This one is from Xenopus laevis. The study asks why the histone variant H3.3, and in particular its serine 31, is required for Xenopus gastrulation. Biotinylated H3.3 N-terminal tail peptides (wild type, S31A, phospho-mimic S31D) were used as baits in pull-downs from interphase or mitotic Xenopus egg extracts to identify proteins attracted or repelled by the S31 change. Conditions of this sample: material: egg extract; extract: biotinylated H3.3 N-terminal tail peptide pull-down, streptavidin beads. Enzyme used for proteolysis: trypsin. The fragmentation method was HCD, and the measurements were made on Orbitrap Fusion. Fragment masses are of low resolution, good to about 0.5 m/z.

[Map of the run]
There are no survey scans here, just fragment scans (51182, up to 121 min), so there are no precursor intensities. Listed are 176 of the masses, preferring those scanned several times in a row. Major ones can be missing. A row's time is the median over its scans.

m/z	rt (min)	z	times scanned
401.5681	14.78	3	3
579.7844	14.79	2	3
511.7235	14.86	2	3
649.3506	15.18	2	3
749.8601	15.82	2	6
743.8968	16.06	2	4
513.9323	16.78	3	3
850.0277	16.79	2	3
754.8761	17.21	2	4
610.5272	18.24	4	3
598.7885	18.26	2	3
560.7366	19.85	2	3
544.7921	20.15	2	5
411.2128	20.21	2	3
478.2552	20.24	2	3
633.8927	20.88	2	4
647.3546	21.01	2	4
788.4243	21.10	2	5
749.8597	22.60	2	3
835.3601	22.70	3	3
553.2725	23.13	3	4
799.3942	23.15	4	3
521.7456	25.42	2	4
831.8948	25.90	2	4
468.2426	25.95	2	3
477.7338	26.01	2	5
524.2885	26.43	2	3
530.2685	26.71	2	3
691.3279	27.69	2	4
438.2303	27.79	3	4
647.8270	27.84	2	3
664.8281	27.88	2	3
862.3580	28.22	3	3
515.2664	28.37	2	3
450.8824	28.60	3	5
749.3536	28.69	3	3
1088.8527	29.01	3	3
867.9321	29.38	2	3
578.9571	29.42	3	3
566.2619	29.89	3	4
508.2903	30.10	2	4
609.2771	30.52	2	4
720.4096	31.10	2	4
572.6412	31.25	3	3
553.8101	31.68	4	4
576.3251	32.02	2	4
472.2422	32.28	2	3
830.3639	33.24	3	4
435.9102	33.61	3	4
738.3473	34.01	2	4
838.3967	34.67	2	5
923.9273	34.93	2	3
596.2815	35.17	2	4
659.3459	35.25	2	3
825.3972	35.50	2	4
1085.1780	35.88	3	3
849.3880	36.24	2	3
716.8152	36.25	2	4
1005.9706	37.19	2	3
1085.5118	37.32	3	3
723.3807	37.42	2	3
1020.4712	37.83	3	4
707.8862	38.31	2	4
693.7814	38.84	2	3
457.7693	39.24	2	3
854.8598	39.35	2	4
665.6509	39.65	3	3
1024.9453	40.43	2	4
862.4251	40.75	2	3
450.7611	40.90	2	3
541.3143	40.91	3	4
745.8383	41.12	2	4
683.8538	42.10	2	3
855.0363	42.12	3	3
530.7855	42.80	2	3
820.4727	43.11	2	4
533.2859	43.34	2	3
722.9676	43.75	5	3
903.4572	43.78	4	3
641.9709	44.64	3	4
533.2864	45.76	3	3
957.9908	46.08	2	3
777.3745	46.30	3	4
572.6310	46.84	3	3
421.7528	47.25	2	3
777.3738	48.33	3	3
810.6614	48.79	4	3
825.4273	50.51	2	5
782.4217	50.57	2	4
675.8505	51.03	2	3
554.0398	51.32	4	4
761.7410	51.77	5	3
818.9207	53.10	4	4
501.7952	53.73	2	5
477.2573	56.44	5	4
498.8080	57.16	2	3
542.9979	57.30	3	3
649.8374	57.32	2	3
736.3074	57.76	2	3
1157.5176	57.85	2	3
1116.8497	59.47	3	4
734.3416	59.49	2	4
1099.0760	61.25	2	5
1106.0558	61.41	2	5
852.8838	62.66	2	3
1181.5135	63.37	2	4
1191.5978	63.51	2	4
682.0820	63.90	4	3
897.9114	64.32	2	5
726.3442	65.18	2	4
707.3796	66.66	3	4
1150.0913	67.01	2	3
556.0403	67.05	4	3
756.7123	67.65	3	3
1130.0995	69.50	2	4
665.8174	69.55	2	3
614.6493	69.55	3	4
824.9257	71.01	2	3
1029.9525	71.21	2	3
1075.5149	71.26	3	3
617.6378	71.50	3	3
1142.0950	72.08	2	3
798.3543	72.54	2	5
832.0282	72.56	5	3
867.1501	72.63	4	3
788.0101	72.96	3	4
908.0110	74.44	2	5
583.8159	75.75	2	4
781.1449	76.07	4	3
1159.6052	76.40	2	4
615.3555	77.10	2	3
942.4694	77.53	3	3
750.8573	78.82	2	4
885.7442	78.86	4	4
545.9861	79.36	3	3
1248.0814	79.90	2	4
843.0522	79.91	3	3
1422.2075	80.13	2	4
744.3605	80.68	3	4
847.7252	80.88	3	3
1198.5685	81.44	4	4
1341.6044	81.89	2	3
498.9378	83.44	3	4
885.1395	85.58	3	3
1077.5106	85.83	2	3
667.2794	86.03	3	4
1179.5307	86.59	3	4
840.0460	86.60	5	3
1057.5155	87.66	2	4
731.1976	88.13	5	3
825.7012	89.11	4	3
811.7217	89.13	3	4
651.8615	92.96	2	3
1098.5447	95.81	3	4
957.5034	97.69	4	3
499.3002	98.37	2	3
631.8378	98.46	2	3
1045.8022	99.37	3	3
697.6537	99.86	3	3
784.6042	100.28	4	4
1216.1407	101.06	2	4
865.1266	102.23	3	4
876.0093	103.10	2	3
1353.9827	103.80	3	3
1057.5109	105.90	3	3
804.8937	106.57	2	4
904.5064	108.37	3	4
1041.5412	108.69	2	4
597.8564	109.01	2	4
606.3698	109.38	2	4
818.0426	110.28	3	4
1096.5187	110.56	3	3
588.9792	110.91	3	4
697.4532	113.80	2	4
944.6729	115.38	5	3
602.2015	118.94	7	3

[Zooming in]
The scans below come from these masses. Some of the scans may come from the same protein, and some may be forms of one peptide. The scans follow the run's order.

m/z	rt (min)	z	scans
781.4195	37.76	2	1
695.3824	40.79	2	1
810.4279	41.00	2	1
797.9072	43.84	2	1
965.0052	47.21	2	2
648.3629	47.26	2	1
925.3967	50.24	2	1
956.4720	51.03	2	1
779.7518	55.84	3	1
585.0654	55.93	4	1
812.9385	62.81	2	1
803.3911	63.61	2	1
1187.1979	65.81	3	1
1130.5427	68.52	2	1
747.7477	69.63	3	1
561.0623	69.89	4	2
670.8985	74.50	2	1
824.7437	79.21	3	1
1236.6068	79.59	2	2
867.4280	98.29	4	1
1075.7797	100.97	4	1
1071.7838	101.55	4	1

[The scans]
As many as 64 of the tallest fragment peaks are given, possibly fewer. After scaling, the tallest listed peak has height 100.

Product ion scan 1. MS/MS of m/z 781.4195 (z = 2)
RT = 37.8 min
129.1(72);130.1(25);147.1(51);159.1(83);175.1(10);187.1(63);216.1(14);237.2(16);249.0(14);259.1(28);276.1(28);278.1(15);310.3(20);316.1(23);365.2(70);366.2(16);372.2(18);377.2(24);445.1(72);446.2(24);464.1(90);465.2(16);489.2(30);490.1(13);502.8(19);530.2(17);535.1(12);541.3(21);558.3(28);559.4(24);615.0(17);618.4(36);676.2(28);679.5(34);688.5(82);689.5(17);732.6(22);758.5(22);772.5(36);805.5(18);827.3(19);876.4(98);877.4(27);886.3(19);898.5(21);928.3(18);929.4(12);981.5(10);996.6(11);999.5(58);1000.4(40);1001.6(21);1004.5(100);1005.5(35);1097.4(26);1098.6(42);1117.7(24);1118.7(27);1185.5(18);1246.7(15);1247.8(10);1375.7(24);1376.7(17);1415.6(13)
Candidate sequences:
- SVEELKAELVSTEK (confidence 99%)
Source protein: Glyoxylate reductase/hydroxypyruvate reductase (LOC398508, Q6NTT1)
Annotation: y1-H2O 129.1 | y1 147.1 | a2 159.1 | b2 187.1 | y2-NH3 259.1 | y2 276.1 | b3 316.1 | y3 377.2 | b4 445.1 | y4 464.1 | y4 isotope 465.2 | y9 2+ 502.8 | a5 530.2 | b5 558.3 | y11-H2O 2+ 615.0 | y6 676.2 | y12-H2O 2+ 679.5 | y12 2+ 688.5 | precursor-H2O 2+ 772.5 | y7 805.5 | y8 876.4 | y8 isotope 877.4 | b8 886.3 | b9-H2O 981.5 | b9 999.5 | b9 isotope 1000.4 | y9 1004.5 | y9 isotope 1005.5 | b10 1098.6 | y10 1117.7 | b11 1185.5 | y11 1246.7 | y11 isotope 1247.8 | y12 1375.7 | y12 isotope 1376.7 | b13 1415.6

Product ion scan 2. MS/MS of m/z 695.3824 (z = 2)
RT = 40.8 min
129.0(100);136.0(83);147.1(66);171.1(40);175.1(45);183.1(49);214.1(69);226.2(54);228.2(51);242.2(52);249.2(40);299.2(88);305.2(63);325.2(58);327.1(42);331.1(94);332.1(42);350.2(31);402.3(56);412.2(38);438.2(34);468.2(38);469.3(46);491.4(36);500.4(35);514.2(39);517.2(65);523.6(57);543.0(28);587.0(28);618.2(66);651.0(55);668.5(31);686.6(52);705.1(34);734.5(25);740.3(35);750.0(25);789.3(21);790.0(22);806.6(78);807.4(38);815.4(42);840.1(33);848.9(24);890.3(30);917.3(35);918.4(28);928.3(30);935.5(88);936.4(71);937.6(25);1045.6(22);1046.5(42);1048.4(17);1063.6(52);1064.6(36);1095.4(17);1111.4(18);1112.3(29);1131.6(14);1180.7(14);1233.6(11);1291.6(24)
Candidate sequences:
- VGGLQETTLSVTGK (confidence 99%)
Source protein: Supervillin isoform X1 (LOC108719847, A0A8J1L1B5)
Annotation: a2 or y1-H2O 129.0 | y1 147.1 | b3 214.1 | y3 305.2 | b4 327.1 | b5-NH3 438.2 | y9 2+ 468.2 | y5 491.4 | precursor-H2O 2+ 686.6 | y8 806.6 | y8 isotope 807.4 | y9 935.5 | y10-H2O 1045.6 | y10 1063.6 | y10 isotope 1064.6 | y12 1233.6

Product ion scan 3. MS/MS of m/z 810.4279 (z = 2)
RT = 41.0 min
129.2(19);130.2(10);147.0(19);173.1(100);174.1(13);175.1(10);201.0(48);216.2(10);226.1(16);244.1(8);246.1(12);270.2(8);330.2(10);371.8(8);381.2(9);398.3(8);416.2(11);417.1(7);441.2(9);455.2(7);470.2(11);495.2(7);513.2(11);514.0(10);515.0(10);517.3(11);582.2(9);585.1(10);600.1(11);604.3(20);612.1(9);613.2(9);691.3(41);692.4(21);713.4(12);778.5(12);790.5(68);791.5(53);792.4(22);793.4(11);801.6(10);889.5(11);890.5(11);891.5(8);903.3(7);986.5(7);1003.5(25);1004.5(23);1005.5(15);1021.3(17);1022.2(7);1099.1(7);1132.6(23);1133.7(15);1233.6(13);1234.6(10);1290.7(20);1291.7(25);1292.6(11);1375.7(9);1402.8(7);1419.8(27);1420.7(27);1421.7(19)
Candidate sequences:
- TVEGTENVVSSTGIVK (confidence 50%)
- TVEGTENVVSSTGLVK (confidence 50%)
These differ only by I and L, which have the same mass.
Source protein: Gamma-synuclein (sncg.S, Q7SYT8)
Annotation for the leading candidate: y1 147.0 | a2 173.1 | b2 201.0 | y2 246.1 | b3 330.2 | y4-H2O 398.3 | y4 416.2 | b5-H2O 470.2 | y5 517.3 | y6 604.3 | y7 691.3 | y7 isotope 692.4 | b7-H2O 713.4 | y8 790.5 | precursor-H2O 2+ 801.6 | y9 889.5 | y10-NH3 986.5 | y10 1003.5 | y11 1132.6 | y11 isotope 1133.7 | y12 1233.6 | y12 isotope 1234.6 | y13 1290.7 | y14-NH3 1402.8 | y14 1419.8 | y14 isotope 1420.7

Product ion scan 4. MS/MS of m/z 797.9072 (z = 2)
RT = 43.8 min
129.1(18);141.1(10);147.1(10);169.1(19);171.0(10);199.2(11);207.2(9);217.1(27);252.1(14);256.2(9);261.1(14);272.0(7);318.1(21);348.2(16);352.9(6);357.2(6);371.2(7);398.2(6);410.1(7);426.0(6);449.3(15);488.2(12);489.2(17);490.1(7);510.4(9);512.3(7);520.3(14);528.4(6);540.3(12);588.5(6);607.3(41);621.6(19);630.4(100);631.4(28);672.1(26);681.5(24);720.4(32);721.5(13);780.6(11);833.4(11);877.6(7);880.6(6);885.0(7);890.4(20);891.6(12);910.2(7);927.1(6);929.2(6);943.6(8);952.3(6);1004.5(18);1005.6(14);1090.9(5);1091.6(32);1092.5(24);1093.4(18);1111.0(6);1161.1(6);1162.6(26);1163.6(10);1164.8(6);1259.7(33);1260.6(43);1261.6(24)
Candidate sequences:
- FSTPASNGLISATSGGK (confidence 99%)
Source protein: Nuclear pore complex protein Nup153 (nup153.S, A0A1L8FSD4)
Annotation: y1-H2O 129.1 | y1 147.1 | a2 207.2 | b2-H2O 217.1 | y3 261.1 | b3-H2O 318.1 | y4 348.2 | y5 449.3 | y6 520.3 | y7 607.3 | y14 2+ 630.4 | y8 720.4 | y8 isotope 721.5 | y9 833.4 | y10 890.4 | y10 isotope 891.6 | y11 1004.5 | y11 isotope 1005.6 | y12 1091.6 | y12 isotope 1092.5 | y13 1162.6 | y13 isotope 1163.6 | y14 1259.7

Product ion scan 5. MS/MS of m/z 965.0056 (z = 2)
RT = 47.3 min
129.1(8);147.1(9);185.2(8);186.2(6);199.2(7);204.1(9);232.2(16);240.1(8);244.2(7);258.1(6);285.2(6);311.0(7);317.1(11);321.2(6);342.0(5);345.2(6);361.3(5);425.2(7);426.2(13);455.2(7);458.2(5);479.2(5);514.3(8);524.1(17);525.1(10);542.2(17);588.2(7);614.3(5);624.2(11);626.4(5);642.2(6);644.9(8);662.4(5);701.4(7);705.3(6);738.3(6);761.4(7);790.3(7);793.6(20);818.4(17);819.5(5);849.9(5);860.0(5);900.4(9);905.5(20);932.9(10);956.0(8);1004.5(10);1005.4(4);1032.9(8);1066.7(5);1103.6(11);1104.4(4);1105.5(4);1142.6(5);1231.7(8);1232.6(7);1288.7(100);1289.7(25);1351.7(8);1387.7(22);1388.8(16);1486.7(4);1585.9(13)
Candidate sequences:
- EQANVVGGAVVSGVNQVSSK (confidence 99%)
Source protein: Gamma-synuclein (sncg.S, Q7SYT8)
Annotation: y1-H2O 129.1 | y1 147.1 | b2-H2O 240.1 | b2 258.1 | b3-H2O 311.0 | y3 321.2 | b4-H2O 425.2 | b4-NH3 426.2 | a5 514.3 | b5-H2O 524.1 | b5 542.2 | b6-NH3 624.2 | y14 2+ 644.9 | y6 662.4 | b8-NH3 738.3 | y7 761.4 | y8 818.4 | y8 isotope 819.5 | y19 2+ 900.4 | y9 905.5 | precursor-H2O 2+ 956.0 | y10 1004.5 | y10 isotope 1005.4 | y11 1103.6 | y11 isotope 1104.4 | y13 1231.7 | y13 isotope 1232.6 | y14 1288.7 | y14 isotope 1289.7 | y15 1387.7 | y15 isotope 1388.8 | y16 1486.7

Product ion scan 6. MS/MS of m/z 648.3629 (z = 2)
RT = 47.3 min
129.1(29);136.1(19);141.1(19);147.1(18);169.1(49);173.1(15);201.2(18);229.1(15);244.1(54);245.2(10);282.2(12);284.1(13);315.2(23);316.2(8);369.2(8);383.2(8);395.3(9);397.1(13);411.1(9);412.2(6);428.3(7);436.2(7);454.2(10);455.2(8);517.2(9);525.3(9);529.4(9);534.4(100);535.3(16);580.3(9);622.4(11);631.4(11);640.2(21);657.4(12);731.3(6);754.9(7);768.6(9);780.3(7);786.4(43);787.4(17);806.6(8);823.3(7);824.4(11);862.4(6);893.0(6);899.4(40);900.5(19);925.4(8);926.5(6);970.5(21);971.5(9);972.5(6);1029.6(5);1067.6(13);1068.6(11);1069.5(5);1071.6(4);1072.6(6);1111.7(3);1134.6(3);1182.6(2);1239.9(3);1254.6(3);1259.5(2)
Candidate sequences:
- LDPAIEQTIAPK (confidence 99%)
Source protein: MGC53679 protein (sart1.S, Q7ZYC1)
Annotation: y1-H2O 129.1 | y1 147.1 | a2 201.2 | b2 229.1 | y2 244.1 | y3 315.2 | a4 369.2 | b4 397.1 | y4-NH3 411.1 | y4 428.3 | y10-H2O 2+ 525.3 | y5 529.4 | y10 2+ 534.4 | y6 657.4 | y7 786.4 | y7 isotope 787.4 | y8 899.4 | y8 isotope 900.5 | y9 970.5 | y9 isotope 971.5 | y10 1067.6 | y10 isotope 1068.6 | y11 1182.6

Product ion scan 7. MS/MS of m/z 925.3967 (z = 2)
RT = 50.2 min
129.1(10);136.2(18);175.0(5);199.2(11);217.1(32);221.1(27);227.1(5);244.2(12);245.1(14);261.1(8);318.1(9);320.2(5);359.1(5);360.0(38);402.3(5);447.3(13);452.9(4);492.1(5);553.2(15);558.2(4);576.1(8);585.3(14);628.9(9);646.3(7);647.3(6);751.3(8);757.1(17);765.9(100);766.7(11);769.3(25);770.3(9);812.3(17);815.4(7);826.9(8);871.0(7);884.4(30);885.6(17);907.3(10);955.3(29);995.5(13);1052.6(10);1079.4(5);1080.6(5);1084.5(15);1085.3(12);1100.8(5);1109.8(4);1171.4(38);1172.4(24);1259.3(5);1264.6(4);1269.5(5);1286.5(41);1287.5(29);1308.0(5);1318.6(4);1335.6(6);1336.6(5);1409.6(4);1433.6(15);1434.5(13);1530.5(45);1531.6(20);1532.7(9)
Candidate sequences:
- YGVPFDSEADSEYQSR (confidence 98%)
Source protein: Supervillin isoform X1 (LOC108719847, A0A8J1L1B5)
Annotation: y1 175.0 | b2 221.1 | y2-H2O 244.2 | y2-NH3 245.1 | b3 320.2 | y4 553.2 | y6-H2O 751.3 | y13 2+ 765.9 | y6 769.3 | y6 isotope 770.3 | y14 2+ 815.4 | y7 884.4 | y7 isotope 885.6 | y8 955.3 | y9 1084.5 | y9 isotope 1085.3 | y10 1171.4 | y10 isotope 1172.4 | y11 1286.5 | y11 isotope 1287.5 | y12 1433.6 | y12 isotope 1434.5 | y13 1530.5 | y13 isotope 1531.6

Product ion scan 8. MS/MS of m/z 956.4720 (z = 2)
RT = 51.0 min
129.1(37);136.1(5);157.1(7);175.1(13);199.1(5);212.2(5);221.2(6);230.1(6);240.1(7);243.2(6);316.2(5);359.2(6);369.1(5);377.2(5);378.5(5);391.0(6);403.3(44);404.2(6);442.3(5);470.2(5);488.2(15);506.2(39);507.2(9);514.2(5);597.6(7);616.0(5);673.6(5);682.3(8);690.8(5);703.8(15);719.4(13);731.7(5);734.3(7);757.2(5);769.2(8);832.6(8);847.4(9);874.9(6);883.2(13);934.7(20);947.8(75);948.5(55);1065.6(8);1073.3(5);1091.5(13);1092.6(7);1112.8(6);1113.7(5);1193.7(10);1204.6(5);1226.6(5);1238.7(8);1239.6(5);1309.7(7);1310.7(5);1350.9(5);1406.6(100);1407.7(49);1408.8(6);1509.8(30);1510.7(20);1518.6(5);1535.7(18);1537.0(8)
Candidate sequences:
- FTKEPAFEDITLESER (confidence 99%)
Source protein: Pre-mRNA-processing factor 40 homolog A (prpf40a.S, A0A974H183)
Annotation: y1-H2O 157.1 | y1 175.1 | a2 221.2 | b3-H2O 359.2 | b3 377.2 | b4-H2O 488.2 | b4 506.2 | b4 isotope 507.2 | y12 2+ 703.8 | y6 734.3 | y14 2+ 832.6 | y7 847.4 | y15 2+ 883.2 | precursor-H2O 2+ 947.8 | b9 1065.6 | y9 1091.5 | y9 isotope 1092.6 | y10 1238.7 | y10 isotope 1239.6 | y11 1309.7 | y11 isotope 1310.7 | y12 1406.6 | y12 isotope 1407.7 | y13-NH3 1518.6 | y13 1535.7

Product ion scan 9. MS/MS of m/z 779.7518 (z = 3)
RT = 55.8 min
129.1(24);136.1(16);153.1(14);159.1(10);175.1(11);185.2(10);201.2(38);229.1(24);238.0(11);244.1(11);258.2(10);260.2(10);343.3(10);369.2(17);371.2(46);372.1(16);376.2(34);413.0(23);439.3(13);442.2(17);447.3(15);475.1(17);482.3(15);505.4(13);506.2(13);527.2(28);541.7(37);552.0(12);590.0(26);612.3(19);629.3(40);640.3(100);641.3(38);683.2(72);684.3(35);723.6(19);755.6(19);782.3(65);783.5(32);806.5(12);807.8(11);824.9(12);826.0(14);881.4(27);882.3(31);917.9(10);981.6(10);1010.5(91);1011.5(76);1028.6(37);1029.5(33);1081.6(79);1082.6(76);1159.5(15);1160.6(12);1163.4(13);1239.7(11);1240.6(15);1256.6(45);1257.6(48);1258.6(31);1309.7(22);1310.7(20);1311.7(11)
Candidate sequences:
- RVIISAPSADAPMFVVGVNHEK (confidence 99%)
Source protein: Glyceraldehyde-3-phosphate dehydrogenase (gapdh.L, Q8AY70)
Annotation: a1 or y1-H2O 129.1 | b3 2+ 185.2 | b2-H2O 238.0 | y2-H2O 258.2 | b3 369.2 | y3 or b8 2+ 413.0 | b4 482.3 | y4 527.2 | b11 2+ 541.7 | b12 2+ 590.0 | a6 612.3 | y11 2+ 629.3 | b6 640.3 | b6 isotope 641.3 | y6 683.2 | y6 isotope 684.3 | y7 782.3 | y7 isotope 783.5 | b8-H2O 806.5 | y8 881.4 | b10 1010.5 | y9 1028.6 | b11 1081.6 | y10 1159.5 | y10 isotope 1160.6 | y11 1256.6 | b13 1309.7 | b13 isotope 1310.7

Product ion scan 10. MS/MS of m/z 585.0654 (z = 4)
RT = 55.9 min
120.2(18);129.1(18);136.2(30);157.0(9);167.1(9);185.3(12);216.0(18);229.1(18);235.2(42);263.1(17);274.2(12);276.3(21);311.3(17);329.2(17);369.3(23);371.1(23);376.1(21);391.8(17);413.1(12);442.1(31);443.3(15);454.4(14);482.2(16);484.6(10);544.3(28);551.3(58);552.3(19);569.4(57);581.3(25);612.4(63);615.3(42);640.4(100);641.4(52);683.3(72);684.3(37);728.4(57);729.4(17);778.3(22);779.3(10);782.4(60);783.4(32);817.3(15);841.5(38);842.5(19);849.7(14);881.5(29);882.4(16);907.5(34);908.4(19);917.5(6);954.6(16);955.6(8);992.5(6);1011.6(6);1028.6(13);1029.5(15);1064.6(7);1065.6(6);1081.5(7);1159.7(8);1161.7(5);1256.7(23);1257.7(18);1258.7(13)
The same neutral mass as scan 9, at another charge and at about the same time. Shared peaks include that scan's b6, b11, y6, y7, y8, y9, y10 and y11.
Candidate sequences:
- RVIISAPSADAPMFVVGVNHEK (confidence 99%)
Source protein: Glyceraldehyde-3-phosphate dehydrogenase (gapdh.L, Q8AY70)
Annotation: imm(F) 120.2 | a1 or y1-H2O 129.1 | b3 2+ 185.3 | y2 or b5-H2O 2+ 276.3 | b3 369.3 | y7 2+ 391.8 | y3 or b8 2+ 413.1 | a4 454.4 | b5-H2O 551.3 | b5-H2O isotope 552.3 | b5 569.4 | a6 612.4 | b6 640.4 | b6 isotope 641.4 | y6 683.3 | y6 isotope 684.3 | b15 2+ 778.3 | y7 782.4 | y7 isotope 783.4 | y16 2+ 849.7 | y8 881.5 | y8 isotope 882.4 | b10-H2O 992.5 | y9-NH3 1011.6 | y9 1028.6 | b11-NH3 1064.6 | b11 1081.5 | y10 1159.7 | b12-NH3 1161.7 | y11 1256.7 | y11 isotope 1257.7

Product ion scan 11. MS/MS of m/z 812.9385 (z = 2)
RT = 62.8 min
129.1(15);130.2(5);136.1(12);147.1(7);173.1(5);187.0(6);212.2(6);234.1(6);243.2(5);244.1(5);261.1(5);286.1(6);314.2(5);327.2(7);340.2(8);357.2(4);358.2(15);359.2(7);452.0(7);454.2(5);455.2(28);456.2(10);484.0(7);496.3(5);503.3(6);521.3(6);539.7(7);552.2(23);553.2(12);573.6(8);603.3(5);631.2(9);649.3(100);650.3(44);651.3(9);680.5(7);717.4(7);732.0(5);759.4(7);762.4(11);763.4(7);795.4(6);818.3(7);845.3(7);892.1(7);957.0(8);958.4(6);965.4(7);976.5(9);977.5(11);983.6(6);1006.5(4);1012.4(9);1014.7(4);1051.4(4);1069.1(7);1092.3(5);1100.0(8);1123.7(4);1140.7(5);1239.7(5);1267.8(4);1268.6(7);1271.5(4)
Candidate sequences:
- AGAGTGSFTLLPPPPGGK (confidence 99%)
Source protein: a variant or close relative of Adaptin ear-binding coat-associated protein 1 (necap1.S, A0A8J0TDM4)
Annotation: b2 or y1-H2O 129.1 | y1 147.1 | y2-NH3 187.0 | y3-H2O 243.2 | y3-NH3 244.1 | y3 261.1 | b5-H2O or y4-H2O 340.2 | y4 or b5 358.2 | y5 455.2 | y5 isotope 456.2 | y6 552.2 | b8-H2O 631.2 | y7 or b8 649.3 | y8 762.4 | y8 isotope 763.4 | b10-H2O 845.3 | b11 or y10 976.5 | y11 1123.7 | a14 1239.7

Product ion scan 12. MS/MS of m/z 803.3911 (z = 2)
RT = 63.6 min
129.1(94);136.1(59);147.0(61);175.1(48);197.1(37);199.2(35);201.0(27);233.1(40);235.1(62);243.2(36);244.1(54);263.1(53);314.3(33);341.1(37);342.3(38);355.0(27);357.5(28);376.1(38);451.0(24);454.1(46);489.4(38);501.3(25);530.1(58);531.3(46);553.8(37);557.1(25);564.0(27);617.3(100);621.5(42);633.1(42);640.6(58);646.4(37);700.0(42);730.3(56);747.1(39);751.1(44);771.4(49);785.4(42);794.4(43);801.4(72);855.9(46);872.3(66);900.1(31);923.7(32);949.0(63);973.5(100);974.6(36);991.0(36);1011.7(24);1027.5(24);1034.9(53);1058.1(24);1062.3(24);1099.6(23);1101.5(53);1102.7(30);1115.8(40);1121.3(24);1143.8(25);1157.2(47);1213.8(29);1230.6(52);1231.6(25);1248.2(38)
Candidate sequences:
- DFIEQTAALSPEER (confidence 99%)
Source protein: Ubiquitin carboxyl-terminal hydrolase (uchl1.L, A0A1L8HTQ5)
Annotation: y1 175.1 | a2 235.1 | b2 263.1 | b3 376.1 | y4 530.1 | y5 617.3 | y6 730.3 | precursor-H2O 2+ 794.4 | y7 801.4 | y8 872.3 | y9 973.5 | y9 isotope 974.6 | y10 1101.5 | y10 isotope 1102.7 | y11 1230.6 | y11 isotope 1231.6

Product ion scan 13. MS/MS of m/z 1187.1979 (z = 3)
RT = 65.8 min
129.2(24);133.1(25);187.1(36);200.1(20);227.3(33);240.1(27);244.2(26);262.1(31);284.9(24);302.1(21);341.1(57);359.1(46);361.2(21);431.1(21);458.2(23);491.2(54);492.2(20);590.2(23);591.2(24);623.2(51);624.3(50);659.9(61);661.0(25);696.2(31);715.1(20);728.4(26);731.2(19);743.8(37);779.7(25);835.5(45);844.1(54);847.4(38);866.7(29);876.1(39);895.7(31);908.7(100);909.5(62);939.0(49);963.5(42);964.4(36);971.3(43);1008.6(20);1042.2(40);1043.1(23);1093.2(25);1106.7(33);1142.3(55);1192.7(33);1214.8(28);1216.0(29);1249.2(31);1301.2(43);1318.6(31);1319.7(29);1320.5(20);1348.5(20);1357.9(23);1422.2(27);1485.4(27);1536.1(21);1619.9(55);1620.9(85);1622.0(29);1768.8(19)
Candidate sequences:
- KEDLHPDQPEEPAAEEPAVEATESIEQVGDGEN (confidence 99%)
Source protein: Gamma-synuclein (sncg.S, Q7SYT8)
Annotation: y1 133.1 | b3 2+ 187.1 | b2-H2O 240.1 | y2 262.1 | y3-NH3 302.1 | y5 491.2 | y5 isotope 492.2 | y6 590.2 | b5 623.2 | b11 2+ 659.9 | b13 2+ 743.8 | b14 2+ 779.7 | b7 835.5 | b15 2+ 844.1 | y8 847.4 | b16 2+ 908.7 | b8 963.5 | b19 2+ 1042.2 | b20 2+ 1106.7 | b21 2+ 1142.3 | b22 2+ 1192.7 | b11 1318.6 | b11 isotope 1319.7 | y13 1348.5

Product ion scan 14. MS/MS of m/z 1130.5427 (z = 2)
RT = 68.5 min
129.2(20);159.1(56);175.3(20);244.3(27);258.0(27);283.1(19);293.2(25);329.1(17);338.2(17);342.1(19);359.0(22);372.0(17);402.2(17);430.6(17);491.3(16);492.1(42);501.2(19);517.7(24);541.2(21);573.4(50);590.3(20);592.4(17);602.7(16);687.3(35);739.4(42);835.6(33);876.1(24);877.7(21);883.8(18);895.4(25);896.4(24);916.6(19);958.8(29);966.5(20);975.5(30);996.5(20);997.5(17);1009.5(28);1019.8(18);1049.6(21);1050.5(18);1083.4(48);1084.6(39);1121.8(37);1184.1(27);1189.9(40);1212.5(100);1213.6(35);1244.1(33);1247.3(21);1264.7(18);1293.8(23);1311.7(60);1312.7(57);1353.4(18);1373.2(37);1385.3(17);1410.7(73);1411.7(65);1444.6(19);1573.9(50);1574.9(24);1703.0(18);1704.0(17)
Candidate sequences:
- WGDAGAEYVVESTGVFTTKDK (confidence 99%)
Source protein: Glyceraldehyde-3-phosphate dehydrogenase (gapdh.L, Q8AY70)
Annotation: y1-H2O 129.2 | b2 or y2-H2O 244.3 | b3 359.0 | a4 402.2 | y4 491.3 | y5 592.4 | b7 687.3 | y6 739.4 | y8 895.4 | y9 996.5 | y10 1083.4 | y10 isotope 1084.6 | precursor-H2O 2+ 1121.8 | y11 1212.5 | y11 isotope 1213.6 | b12 1264.7 | y12 1311.7 | y12 isotope 1312.7 | y13 1410.7 | y13 isotope 1411.7 | y14 1573.9 | y14 isotope 1574.9 | y15 1703.0 | y15 isotope 1704.0

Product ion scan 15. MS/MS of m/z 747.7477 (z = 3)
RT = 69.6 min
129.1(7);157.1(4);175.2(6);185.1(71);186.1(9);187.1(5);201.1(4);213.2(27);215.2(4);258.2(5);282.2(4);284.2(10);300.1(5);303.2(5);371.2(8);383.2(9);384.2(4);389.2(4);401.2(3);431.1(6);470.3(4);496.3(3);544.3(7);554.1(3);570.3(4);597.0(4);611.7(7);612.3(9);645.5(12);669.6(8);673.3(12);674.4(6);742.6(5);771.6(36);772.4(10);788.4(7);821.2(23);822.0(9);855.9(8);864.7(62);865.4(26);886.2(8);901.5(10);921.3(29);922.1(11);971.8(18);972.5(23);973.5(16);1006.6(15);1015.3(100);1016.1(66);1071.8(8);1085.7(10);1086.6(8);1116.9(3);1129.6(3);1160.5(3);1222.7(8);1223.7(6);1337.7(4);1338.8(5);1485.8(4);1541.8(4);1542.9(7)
Candidate sequences:
- VISTLSVGFDHLALDEIKQR (confidence 99%)
Source protein: Glyoxylate reductase/hydroxypyruvate reductase (LOC398508, Q6NTT1)
Annotation: y1-H2O 157.1 | y1 175.2 | a2 185.1 | b2 213.2 | b3-H2O 282.2 | b3 300.1 | y2 303.2 | b4-H2O 383.2 | b4 401.2 | y4 544.3 | y10 2+ 612.3 | y11 2+ 669.6 | y5 673.3 | y5 isotope 674.4 | y13 2+ 771.6 | y6 788.4 | y14 2+ 821.2 | y15 2+ 864.7 | y7 901.5 | y16 2+ 921.3 | y17 2+ 971.8 | y8 972.5 | y8 isotope 973.5 | y18 2+ 1015.3 | y19 2+ 1071.8 | y9 1085.7 | y9 isotope 1086.6 | y10 1222.7 | y10 isotope 1223.7 | y11 1337.7 | y13 1541.8

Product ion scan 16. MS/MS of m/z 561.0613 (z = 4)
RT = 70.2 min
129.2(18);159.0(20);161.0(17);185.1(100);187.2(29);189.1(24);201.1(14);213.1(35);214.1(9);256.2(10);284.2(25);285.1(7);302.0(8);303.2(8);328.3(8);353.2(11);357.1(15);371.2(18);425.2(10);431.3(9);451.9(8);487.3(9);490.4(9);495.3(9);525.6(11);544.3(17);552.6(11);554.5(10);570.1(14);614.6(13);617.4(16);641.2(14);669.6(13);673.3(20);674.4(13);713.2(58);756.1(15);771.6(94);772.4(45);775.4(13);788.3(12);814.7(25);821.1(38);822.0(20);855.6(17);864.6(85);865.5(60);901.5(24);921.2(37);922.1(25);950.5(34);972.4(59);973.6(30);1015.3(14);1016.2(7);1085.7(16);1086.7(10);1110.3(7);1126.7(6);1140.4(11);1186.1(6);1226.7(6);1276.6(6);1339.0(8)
Same neutral mass as scan 15, at another charge. Shared peaks include scan 15's y8, y9, y11 2+, y13 2+, y14 2+, y15 2+, y16 2+ and y18 2+.
Candidate sequences:
- VISTLSVGFDHLALDEIKQR (confidence 99%)
Source protein: Glyoxylate reductase/hydroxypyruvate reductase (LOC398508, Q6NTT1)
Annotation: a2 185.1 | b2 213.1 | y3 431.3 | y4 544.3 | y16 3+ 614.6 | y11 2+ 669.6 | y5 673.3 | y13 2+ 771.6 | y6 788.3 | y14 2+ 821.1 | y15-H2O 2+ 855.6 | y15 2+ 864.6 | y7 901.5 | y16 2+ 921.2 | y8 972.4 | y8 isotope 973.6 | y18 2+ 1015.3 | y9 1085.7 | y9 isotope 1086.7

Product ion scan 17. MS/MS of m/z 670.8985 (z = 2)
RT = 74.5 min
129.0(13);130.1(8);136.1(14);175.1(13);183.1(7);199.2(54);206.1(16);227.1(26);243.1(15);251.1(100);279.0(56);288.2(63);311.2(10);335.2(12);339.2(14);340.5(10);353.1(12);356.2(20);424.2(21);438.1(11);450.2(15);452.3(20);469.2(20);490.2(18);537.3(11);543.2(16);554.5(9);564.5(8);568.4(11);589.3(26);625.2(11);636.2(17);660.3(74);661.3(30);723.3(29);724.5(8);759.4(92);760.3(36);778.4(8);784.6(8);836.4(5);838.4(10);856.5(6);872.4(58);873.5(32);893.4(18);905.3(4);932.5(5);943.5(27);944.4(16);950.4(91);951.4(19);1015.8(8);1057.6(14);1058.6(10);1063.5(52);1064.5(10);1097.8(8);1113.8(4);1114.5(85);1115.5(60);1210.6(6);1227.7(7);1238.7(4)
Candidate sequences:
- LLGNALVAVSDLR (confidence 99%)
Source protein: Large proline-rich protein bag6-A (Bag6-a, Q9YHD3) (or a close relative)
Annotation: y1 175.1 | a2 199.2 | b2 227.1 | y2 288.2 | b5-NH3 452.3 | b5 469.2 | y4 490.2 | b6-H2O 564.5 | y5 589.3 | y6 660.3 | y6 isotope 661.3 | y7 759.4 | y7 isotope 760.3 | y8 872.4 | y8 isotope 873.5 | y9 943.5 | y9 isotope 944.4 | y10 1057.6 | y10 isotope 1058.6 | y11 1114.5 | y11 isotope 1115.5 | y12-NH3 1210.6 | y12 1227.7

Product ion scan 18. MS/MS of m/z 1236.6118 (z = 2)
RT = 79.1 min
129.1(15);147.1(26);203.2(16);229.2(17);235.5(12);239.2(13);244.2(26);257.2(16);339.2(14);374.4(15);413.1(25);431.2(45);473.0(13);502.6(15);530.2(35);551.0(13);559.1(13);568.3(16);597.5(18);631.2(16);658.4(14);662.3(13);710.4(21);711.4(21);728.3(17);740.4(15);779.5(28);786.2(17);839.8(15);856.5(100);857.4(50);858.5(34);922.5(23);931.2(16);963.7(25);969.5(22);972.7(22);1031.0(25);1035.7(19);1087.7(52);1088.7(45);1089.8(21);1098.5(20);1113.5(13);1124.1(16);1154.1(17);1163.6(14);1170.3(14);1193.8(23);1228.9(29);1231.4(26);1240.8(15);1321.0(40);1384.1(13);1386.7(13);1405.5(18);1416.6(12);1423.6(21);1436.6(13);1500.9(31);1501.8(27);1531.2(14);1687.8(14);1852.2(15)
Candidate sequences:
- SDLDVQQWDSDDVIPKEELLK (confidence 99%)
Source protein: Glyoxylate reductase/hydroxypyruvate reductase (LOC398508, Q6NTT1)
Annotation: y1-H2O 129.1 | y1 147.1 | b2 203.2 | b4-H2O 413.1 | b4 431.2 | b5 530.2 | y5 631.2 | b6 658.4 | b7 786.2 | y7 856.5 | y7 isotope 857.4 | y8 969.5 | b9 1087.7 | b9 isotope 1088.7 | b20 2+ 1163.6 | b12-H2O 1386.7 | y13 1500.9 | y13 isotope 1501.8

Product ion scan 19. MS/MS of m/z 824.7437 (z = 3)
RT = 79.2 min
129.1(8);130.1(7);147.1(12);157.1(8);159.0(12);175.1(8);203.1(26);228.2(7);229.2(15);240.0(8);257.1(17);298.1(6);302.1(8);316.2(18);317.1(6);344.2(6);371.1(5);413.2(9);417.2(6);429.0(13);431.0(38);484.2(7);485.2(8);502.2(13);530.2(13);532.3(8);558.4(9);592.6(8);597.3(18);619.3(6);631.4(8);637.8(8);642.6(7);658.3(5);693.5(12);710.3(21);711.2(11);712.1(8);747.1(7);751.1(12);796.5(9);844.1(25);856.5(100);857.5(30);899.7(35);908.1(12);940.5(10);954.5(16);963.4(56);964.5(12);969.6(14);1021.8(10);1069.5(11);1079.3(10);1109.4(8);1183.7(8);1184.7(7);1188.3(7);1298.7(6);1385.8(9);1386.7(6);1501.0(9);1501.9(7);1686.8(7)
Same neutral mass as scan 18, at another charge and at about the same time. Recurring here: scan 18's b2, b4, b5, b6, y1, y5, y7 and y8.
Candidate sequences:
- SDLDVQQWDSDDVIPKEELLK (confidence 99%)
Source protein: Glyoxylate reductase/hydroxypyruvate reductase (LOC398508, Q6NTT1)
Annotation: y1-H2O 129.1 | y1 147.1 | imm(W) 159.0 | a2 175.1 | b2 203.1 | b3-H2O 298.1 | b3 316.2 | b4-H2O 413.2 | y7 2+ 429.0 | b4 431.0 | y4-H2O 484.2 | y4 or a5 502.2 | b5 530.2 | y10 2+ 592.6 | y5 631.4 | b6 658.3 | y12 2+ 693.5 | y13 2+ 751.1 | y14 2+ 844.1 | y7 856.5 | y15 2+ 908.1 | b8-H2O 954.5 | y16-NH3 2+ or y16-H2O 2+ 963.4 | y8 969.6 | y17 2+ 1021.8 | y18 2+ 1079.3 | y10 1183.7 | y11 1298.7 | y12 1385.8 | y12 isotope 1386.7 | y14 1686.8

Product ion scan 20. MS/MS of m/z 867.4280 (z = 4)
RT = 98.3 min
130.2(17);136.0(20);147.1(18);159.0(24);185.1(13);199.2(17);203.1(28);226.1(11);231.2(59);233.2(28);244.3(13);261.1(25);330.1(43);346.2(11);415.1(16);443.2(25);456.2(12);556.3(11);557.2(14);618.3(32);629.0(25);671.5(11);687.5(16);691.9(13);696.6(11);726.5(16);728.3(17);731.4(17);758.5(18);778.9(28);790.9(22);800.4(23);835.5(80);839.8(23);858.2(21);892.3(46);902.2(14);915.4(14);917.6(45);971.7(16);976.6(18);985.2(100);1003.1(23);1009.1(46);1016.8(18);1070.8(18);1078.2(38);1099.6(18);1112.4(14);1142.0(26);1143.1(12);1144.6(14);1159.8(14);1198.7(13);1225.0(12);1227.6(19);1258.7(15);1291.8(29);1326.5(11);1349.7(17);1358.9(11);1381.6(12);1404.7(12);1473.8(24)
Candidate sequences:
- MVVLPTEDGEIQSVWLLTEVDHWNNEKER (confidence 99%)
Source protein: LOC495164 protein (tprg1l.L, Q5XGQ8)
Annotation: imm(W) 159.0 | a2 203.1 | b2 231.2 | b3 330.1 | b4 443.2 | y11 2+ 728.3 | y12 2+ 778.9 | y13 2+ 835.5 | y14 2+ 892.3 | y15 2+ 985.2 | y25 3+ 1009.1 | y17 2+ 1078.2 | y8 1112.4 | y18 2+ 1142.0 | y19 2+ 1198.7 | y9 1227.6 | y21 2+ 1291.8 | y10 1326.5 | b13-H2O 1381.6

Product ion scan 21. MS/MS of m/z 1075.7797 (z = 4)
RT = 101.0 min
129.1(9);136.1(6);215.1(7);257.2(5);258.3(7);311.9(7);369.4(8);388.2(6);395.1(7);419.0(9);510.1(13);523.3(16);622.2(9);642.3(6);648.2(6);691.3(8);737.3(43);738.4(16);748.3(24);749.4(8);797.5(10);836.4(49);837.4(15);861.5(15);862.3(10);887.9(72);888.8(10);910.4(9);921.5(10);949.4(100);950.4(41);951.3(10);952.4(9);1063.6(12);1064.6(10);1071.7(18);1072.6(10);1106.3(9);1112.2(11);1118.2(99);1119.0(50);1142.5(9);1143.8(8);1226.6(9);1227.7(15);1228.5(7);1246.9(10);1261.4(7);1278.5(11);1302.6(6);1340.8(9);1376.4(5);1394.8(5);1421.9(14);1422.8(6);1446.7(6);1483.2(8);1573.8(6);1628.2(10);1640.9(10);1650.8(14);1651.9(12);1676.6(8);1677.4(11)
Candidate sequences:
- HSNALVDVLPPEADSSITM(ox)LTADQKPDVLYSDIGGMDIQK (confidence 90%)
Source protein: 26S proteasome regulatory subunit 6B (psmc4.L, Q6PAD3)
Annotation: y1-H2O 129.1 | imm(Y) 136.1 | y2-H2O 257.2 | y2-NH3 258.3 | b6 2+ 311.9 | b7 2+ 369.4 | y3 388.2 | b8 2+ 419.0 | b5 523.3 | b6 622.2 | y6 691.3 | b7 737.3 | b7 isotope 738.4 | y7 748.3 | y7 isotope 749.4 | b8 836.4 | b8 isotope 837.4 | y8 861.5 | y8 isotope 862.3 | a9 921.5 | b9 949.4 | b9 isotope 950.4 | y10 1063.6 | y10 isotope 1064.6 | y31 3+ 1118.2 | y11 1226.6 | y22 2+ 1227.7 | b24 2+ 1261.4 | y23 2+ 1278.5 | y26 2+ 1421.9 | y30 2+ 1628.2 | y15 1650.8 | y15 isotope 1651.9 | y31 2+ 1676.6

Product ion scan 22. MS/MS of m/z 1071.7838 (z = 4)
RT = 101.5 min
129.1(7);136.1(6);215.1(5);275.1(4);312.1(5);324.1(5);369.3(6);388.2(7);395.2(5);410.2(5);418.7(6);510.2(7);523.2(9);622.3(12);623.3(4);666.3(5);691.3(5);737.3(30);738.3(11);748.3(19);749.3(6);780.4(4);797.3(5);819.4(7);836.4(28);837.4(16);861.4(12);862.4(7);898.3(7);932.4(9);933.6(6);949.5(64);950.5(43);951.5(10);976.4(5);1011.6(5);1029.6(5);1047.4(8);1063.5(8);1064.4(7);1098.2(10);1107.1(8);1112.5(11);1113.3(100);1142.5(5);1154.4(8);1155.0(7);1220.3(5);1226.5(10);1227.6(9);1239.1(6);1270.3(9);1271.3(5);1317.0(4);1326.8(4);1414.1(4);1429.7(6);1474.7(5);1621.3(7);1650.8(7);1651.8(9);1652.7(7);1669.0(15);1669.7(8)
Against scan 21, this peptide measures about 15.98 Da lighter. The peaks in common include scan 21's b9, y3, y6, y7, y8, y10, y11 and y15. Shifted by that mass, divided by the ion's charge: that scan's y23 2+ to 1270.3, y31 3+ to 1112.5.
Candidate sequences:
- HSNALVDVLPPEADSSITMLTADQKPDVLYSDIGGMDIQK (confidence 99%)
Source protein: 26S proteasome regulatory subunit 6B (psmc4.L, Q6PAD3)
Annotation: y1-H2O 129.1 | imm(Y) 136.1 | y2 275.1 | b7 2+ 369.3 | y3 388.2 | b4 410.2 | b8 2+ 418.7 | b5 523.2 | b6 622.3 | b6 isotope 623.3 | y6 691.3 | b7 737.3 | b7 isotope 738.3 | y7 748.3 | y7 isotope 749.3 | b8-NH3 819.4 | b8 836.4 | b8 isotope 837.4 | y8 861.4 | y8 isotope 862.4 | b9-NH3 932.4 | b9-NH3 isotope 933.6 | b9 949.5 | b9 isotope 950.5 | y9 976.4 | y18 2+ 1011.6 | y10 1063.5 | y31 3+ 1112.5 | y11 1226.5 | y11 isotope 1227.6 | y23 2+ 1270.3 | y24 2+ 1326.8 | y15 1650.8

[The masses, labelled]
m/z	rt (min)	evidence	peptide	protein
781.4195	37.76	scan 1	SVEELKAELVSTEK	Glyoxylate reductase/hydroxypyruvate reductase (Q6NTT1)
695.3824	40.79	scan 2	VGGLQETTLSVTGK	Supervillin isoform X1 (A0A8J1L1B5)
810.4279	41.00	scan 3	TVEGTENVVSSTGIVK (I or L uncertain)	sncg.S
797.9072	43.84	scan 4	FSTPASNGLISATSGGK	nup153.S
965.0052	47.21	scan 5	EQANVVGGAVVSGVNQVSSK	sncg.S
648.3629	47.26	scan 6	LDPAIEQTIAPK	sart1.S
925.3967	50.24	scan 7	YGVPFDSEADSEYQSR	Supervillin isoform X1 (A0A8J1L1B5)
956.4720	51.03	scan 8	FTKEPAFEDITLESER	prpf40a.S
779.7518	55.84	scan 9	RVIISAPSADAPMFVVGVNHEK	gapdh.L
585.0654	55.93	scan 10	RVIISAPSADAPMFVVGVNHEK	gapdh.L
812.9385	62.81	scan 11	AGAGTGSFTLLPPPPGGK	a variant or close relative of necap1.S
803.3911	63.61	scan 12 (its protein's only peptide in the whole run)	DFIEQTAALSPEER	uchl1.L (rests on one peptide)
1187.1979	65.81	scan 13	KEDLHPDQPEEPAAEEPAVEATESIEQVGDGEN	sncg.S
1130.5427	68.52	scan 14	WGDAGAEYVVESTGVFTTKDK	gapdh.L
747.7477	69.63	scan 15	VISTLSVGFDHLALDEIKQR	Glyoxylate reductase/hydroxypyruvate reductase (Q6NTT1)
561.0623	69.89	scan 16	VISTLSVGFDHLALDEIKQR	Glyoxylate reductase/hydroxypyruvate reductase (Q6NTT1)
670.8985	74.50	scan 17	LLGNALVAVSDLR	Bag6-a (or a close relative)
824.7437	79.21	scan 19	SDLDVQQWDSDDVIPKEELLK	Glyoxylate reductase/hydroxypyruvate reductase (Q6NTT1)
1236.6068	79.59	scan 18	SDLDVQQWDSDDVIPKEELLK	Glyoxylate reductase/hydroxypyruvate reductase (Q6NTT1)
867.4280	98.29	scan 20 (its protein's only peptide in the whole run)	MVVLPTEDGEIQSVWLLTEVDHWNNEKER	tprg1l.L (rests on one peptide)
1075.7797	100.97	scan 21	HSNALVDVLPPEADSSITM(ox)LTADQKPDVLYSDIGGMDIQK	psmc4.L
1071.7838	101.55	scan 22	HSNALVDVLPPEADSSITMLTADQKPDVLYSDIGGMDIQK	psmc4.L

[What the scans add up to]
- Scans 1, 15, 16, 18 and 19: 3 peptides of Glyoxylate reductase/hydroxypyruvate reductase (LOC398508, Q6NTT1). These scans cover residues 42-62, 92-111 and 206-219 of its 343 residues.
- Scans 2 and 7: 2 peptides of Supervillin isoform X1 (LOC108719847, A0A8J1L1B5). These scans cover residues 198-213 and 1380-1393 of its 2310 residues.
- Scans 3, 5 and 13: 3 peptides of Gamma-synuclein (sncg.S, Q7SYT8). These scans cover residues 61-129 of its 129 residues.
- Scans 9, 10 and 14: 2 peptides of Glyceraldehyde-3-phosphate dehydrogenase (gapdh.L, Q8AY70). These scans cover residues 85-105 and 116-137 of its 333 residues.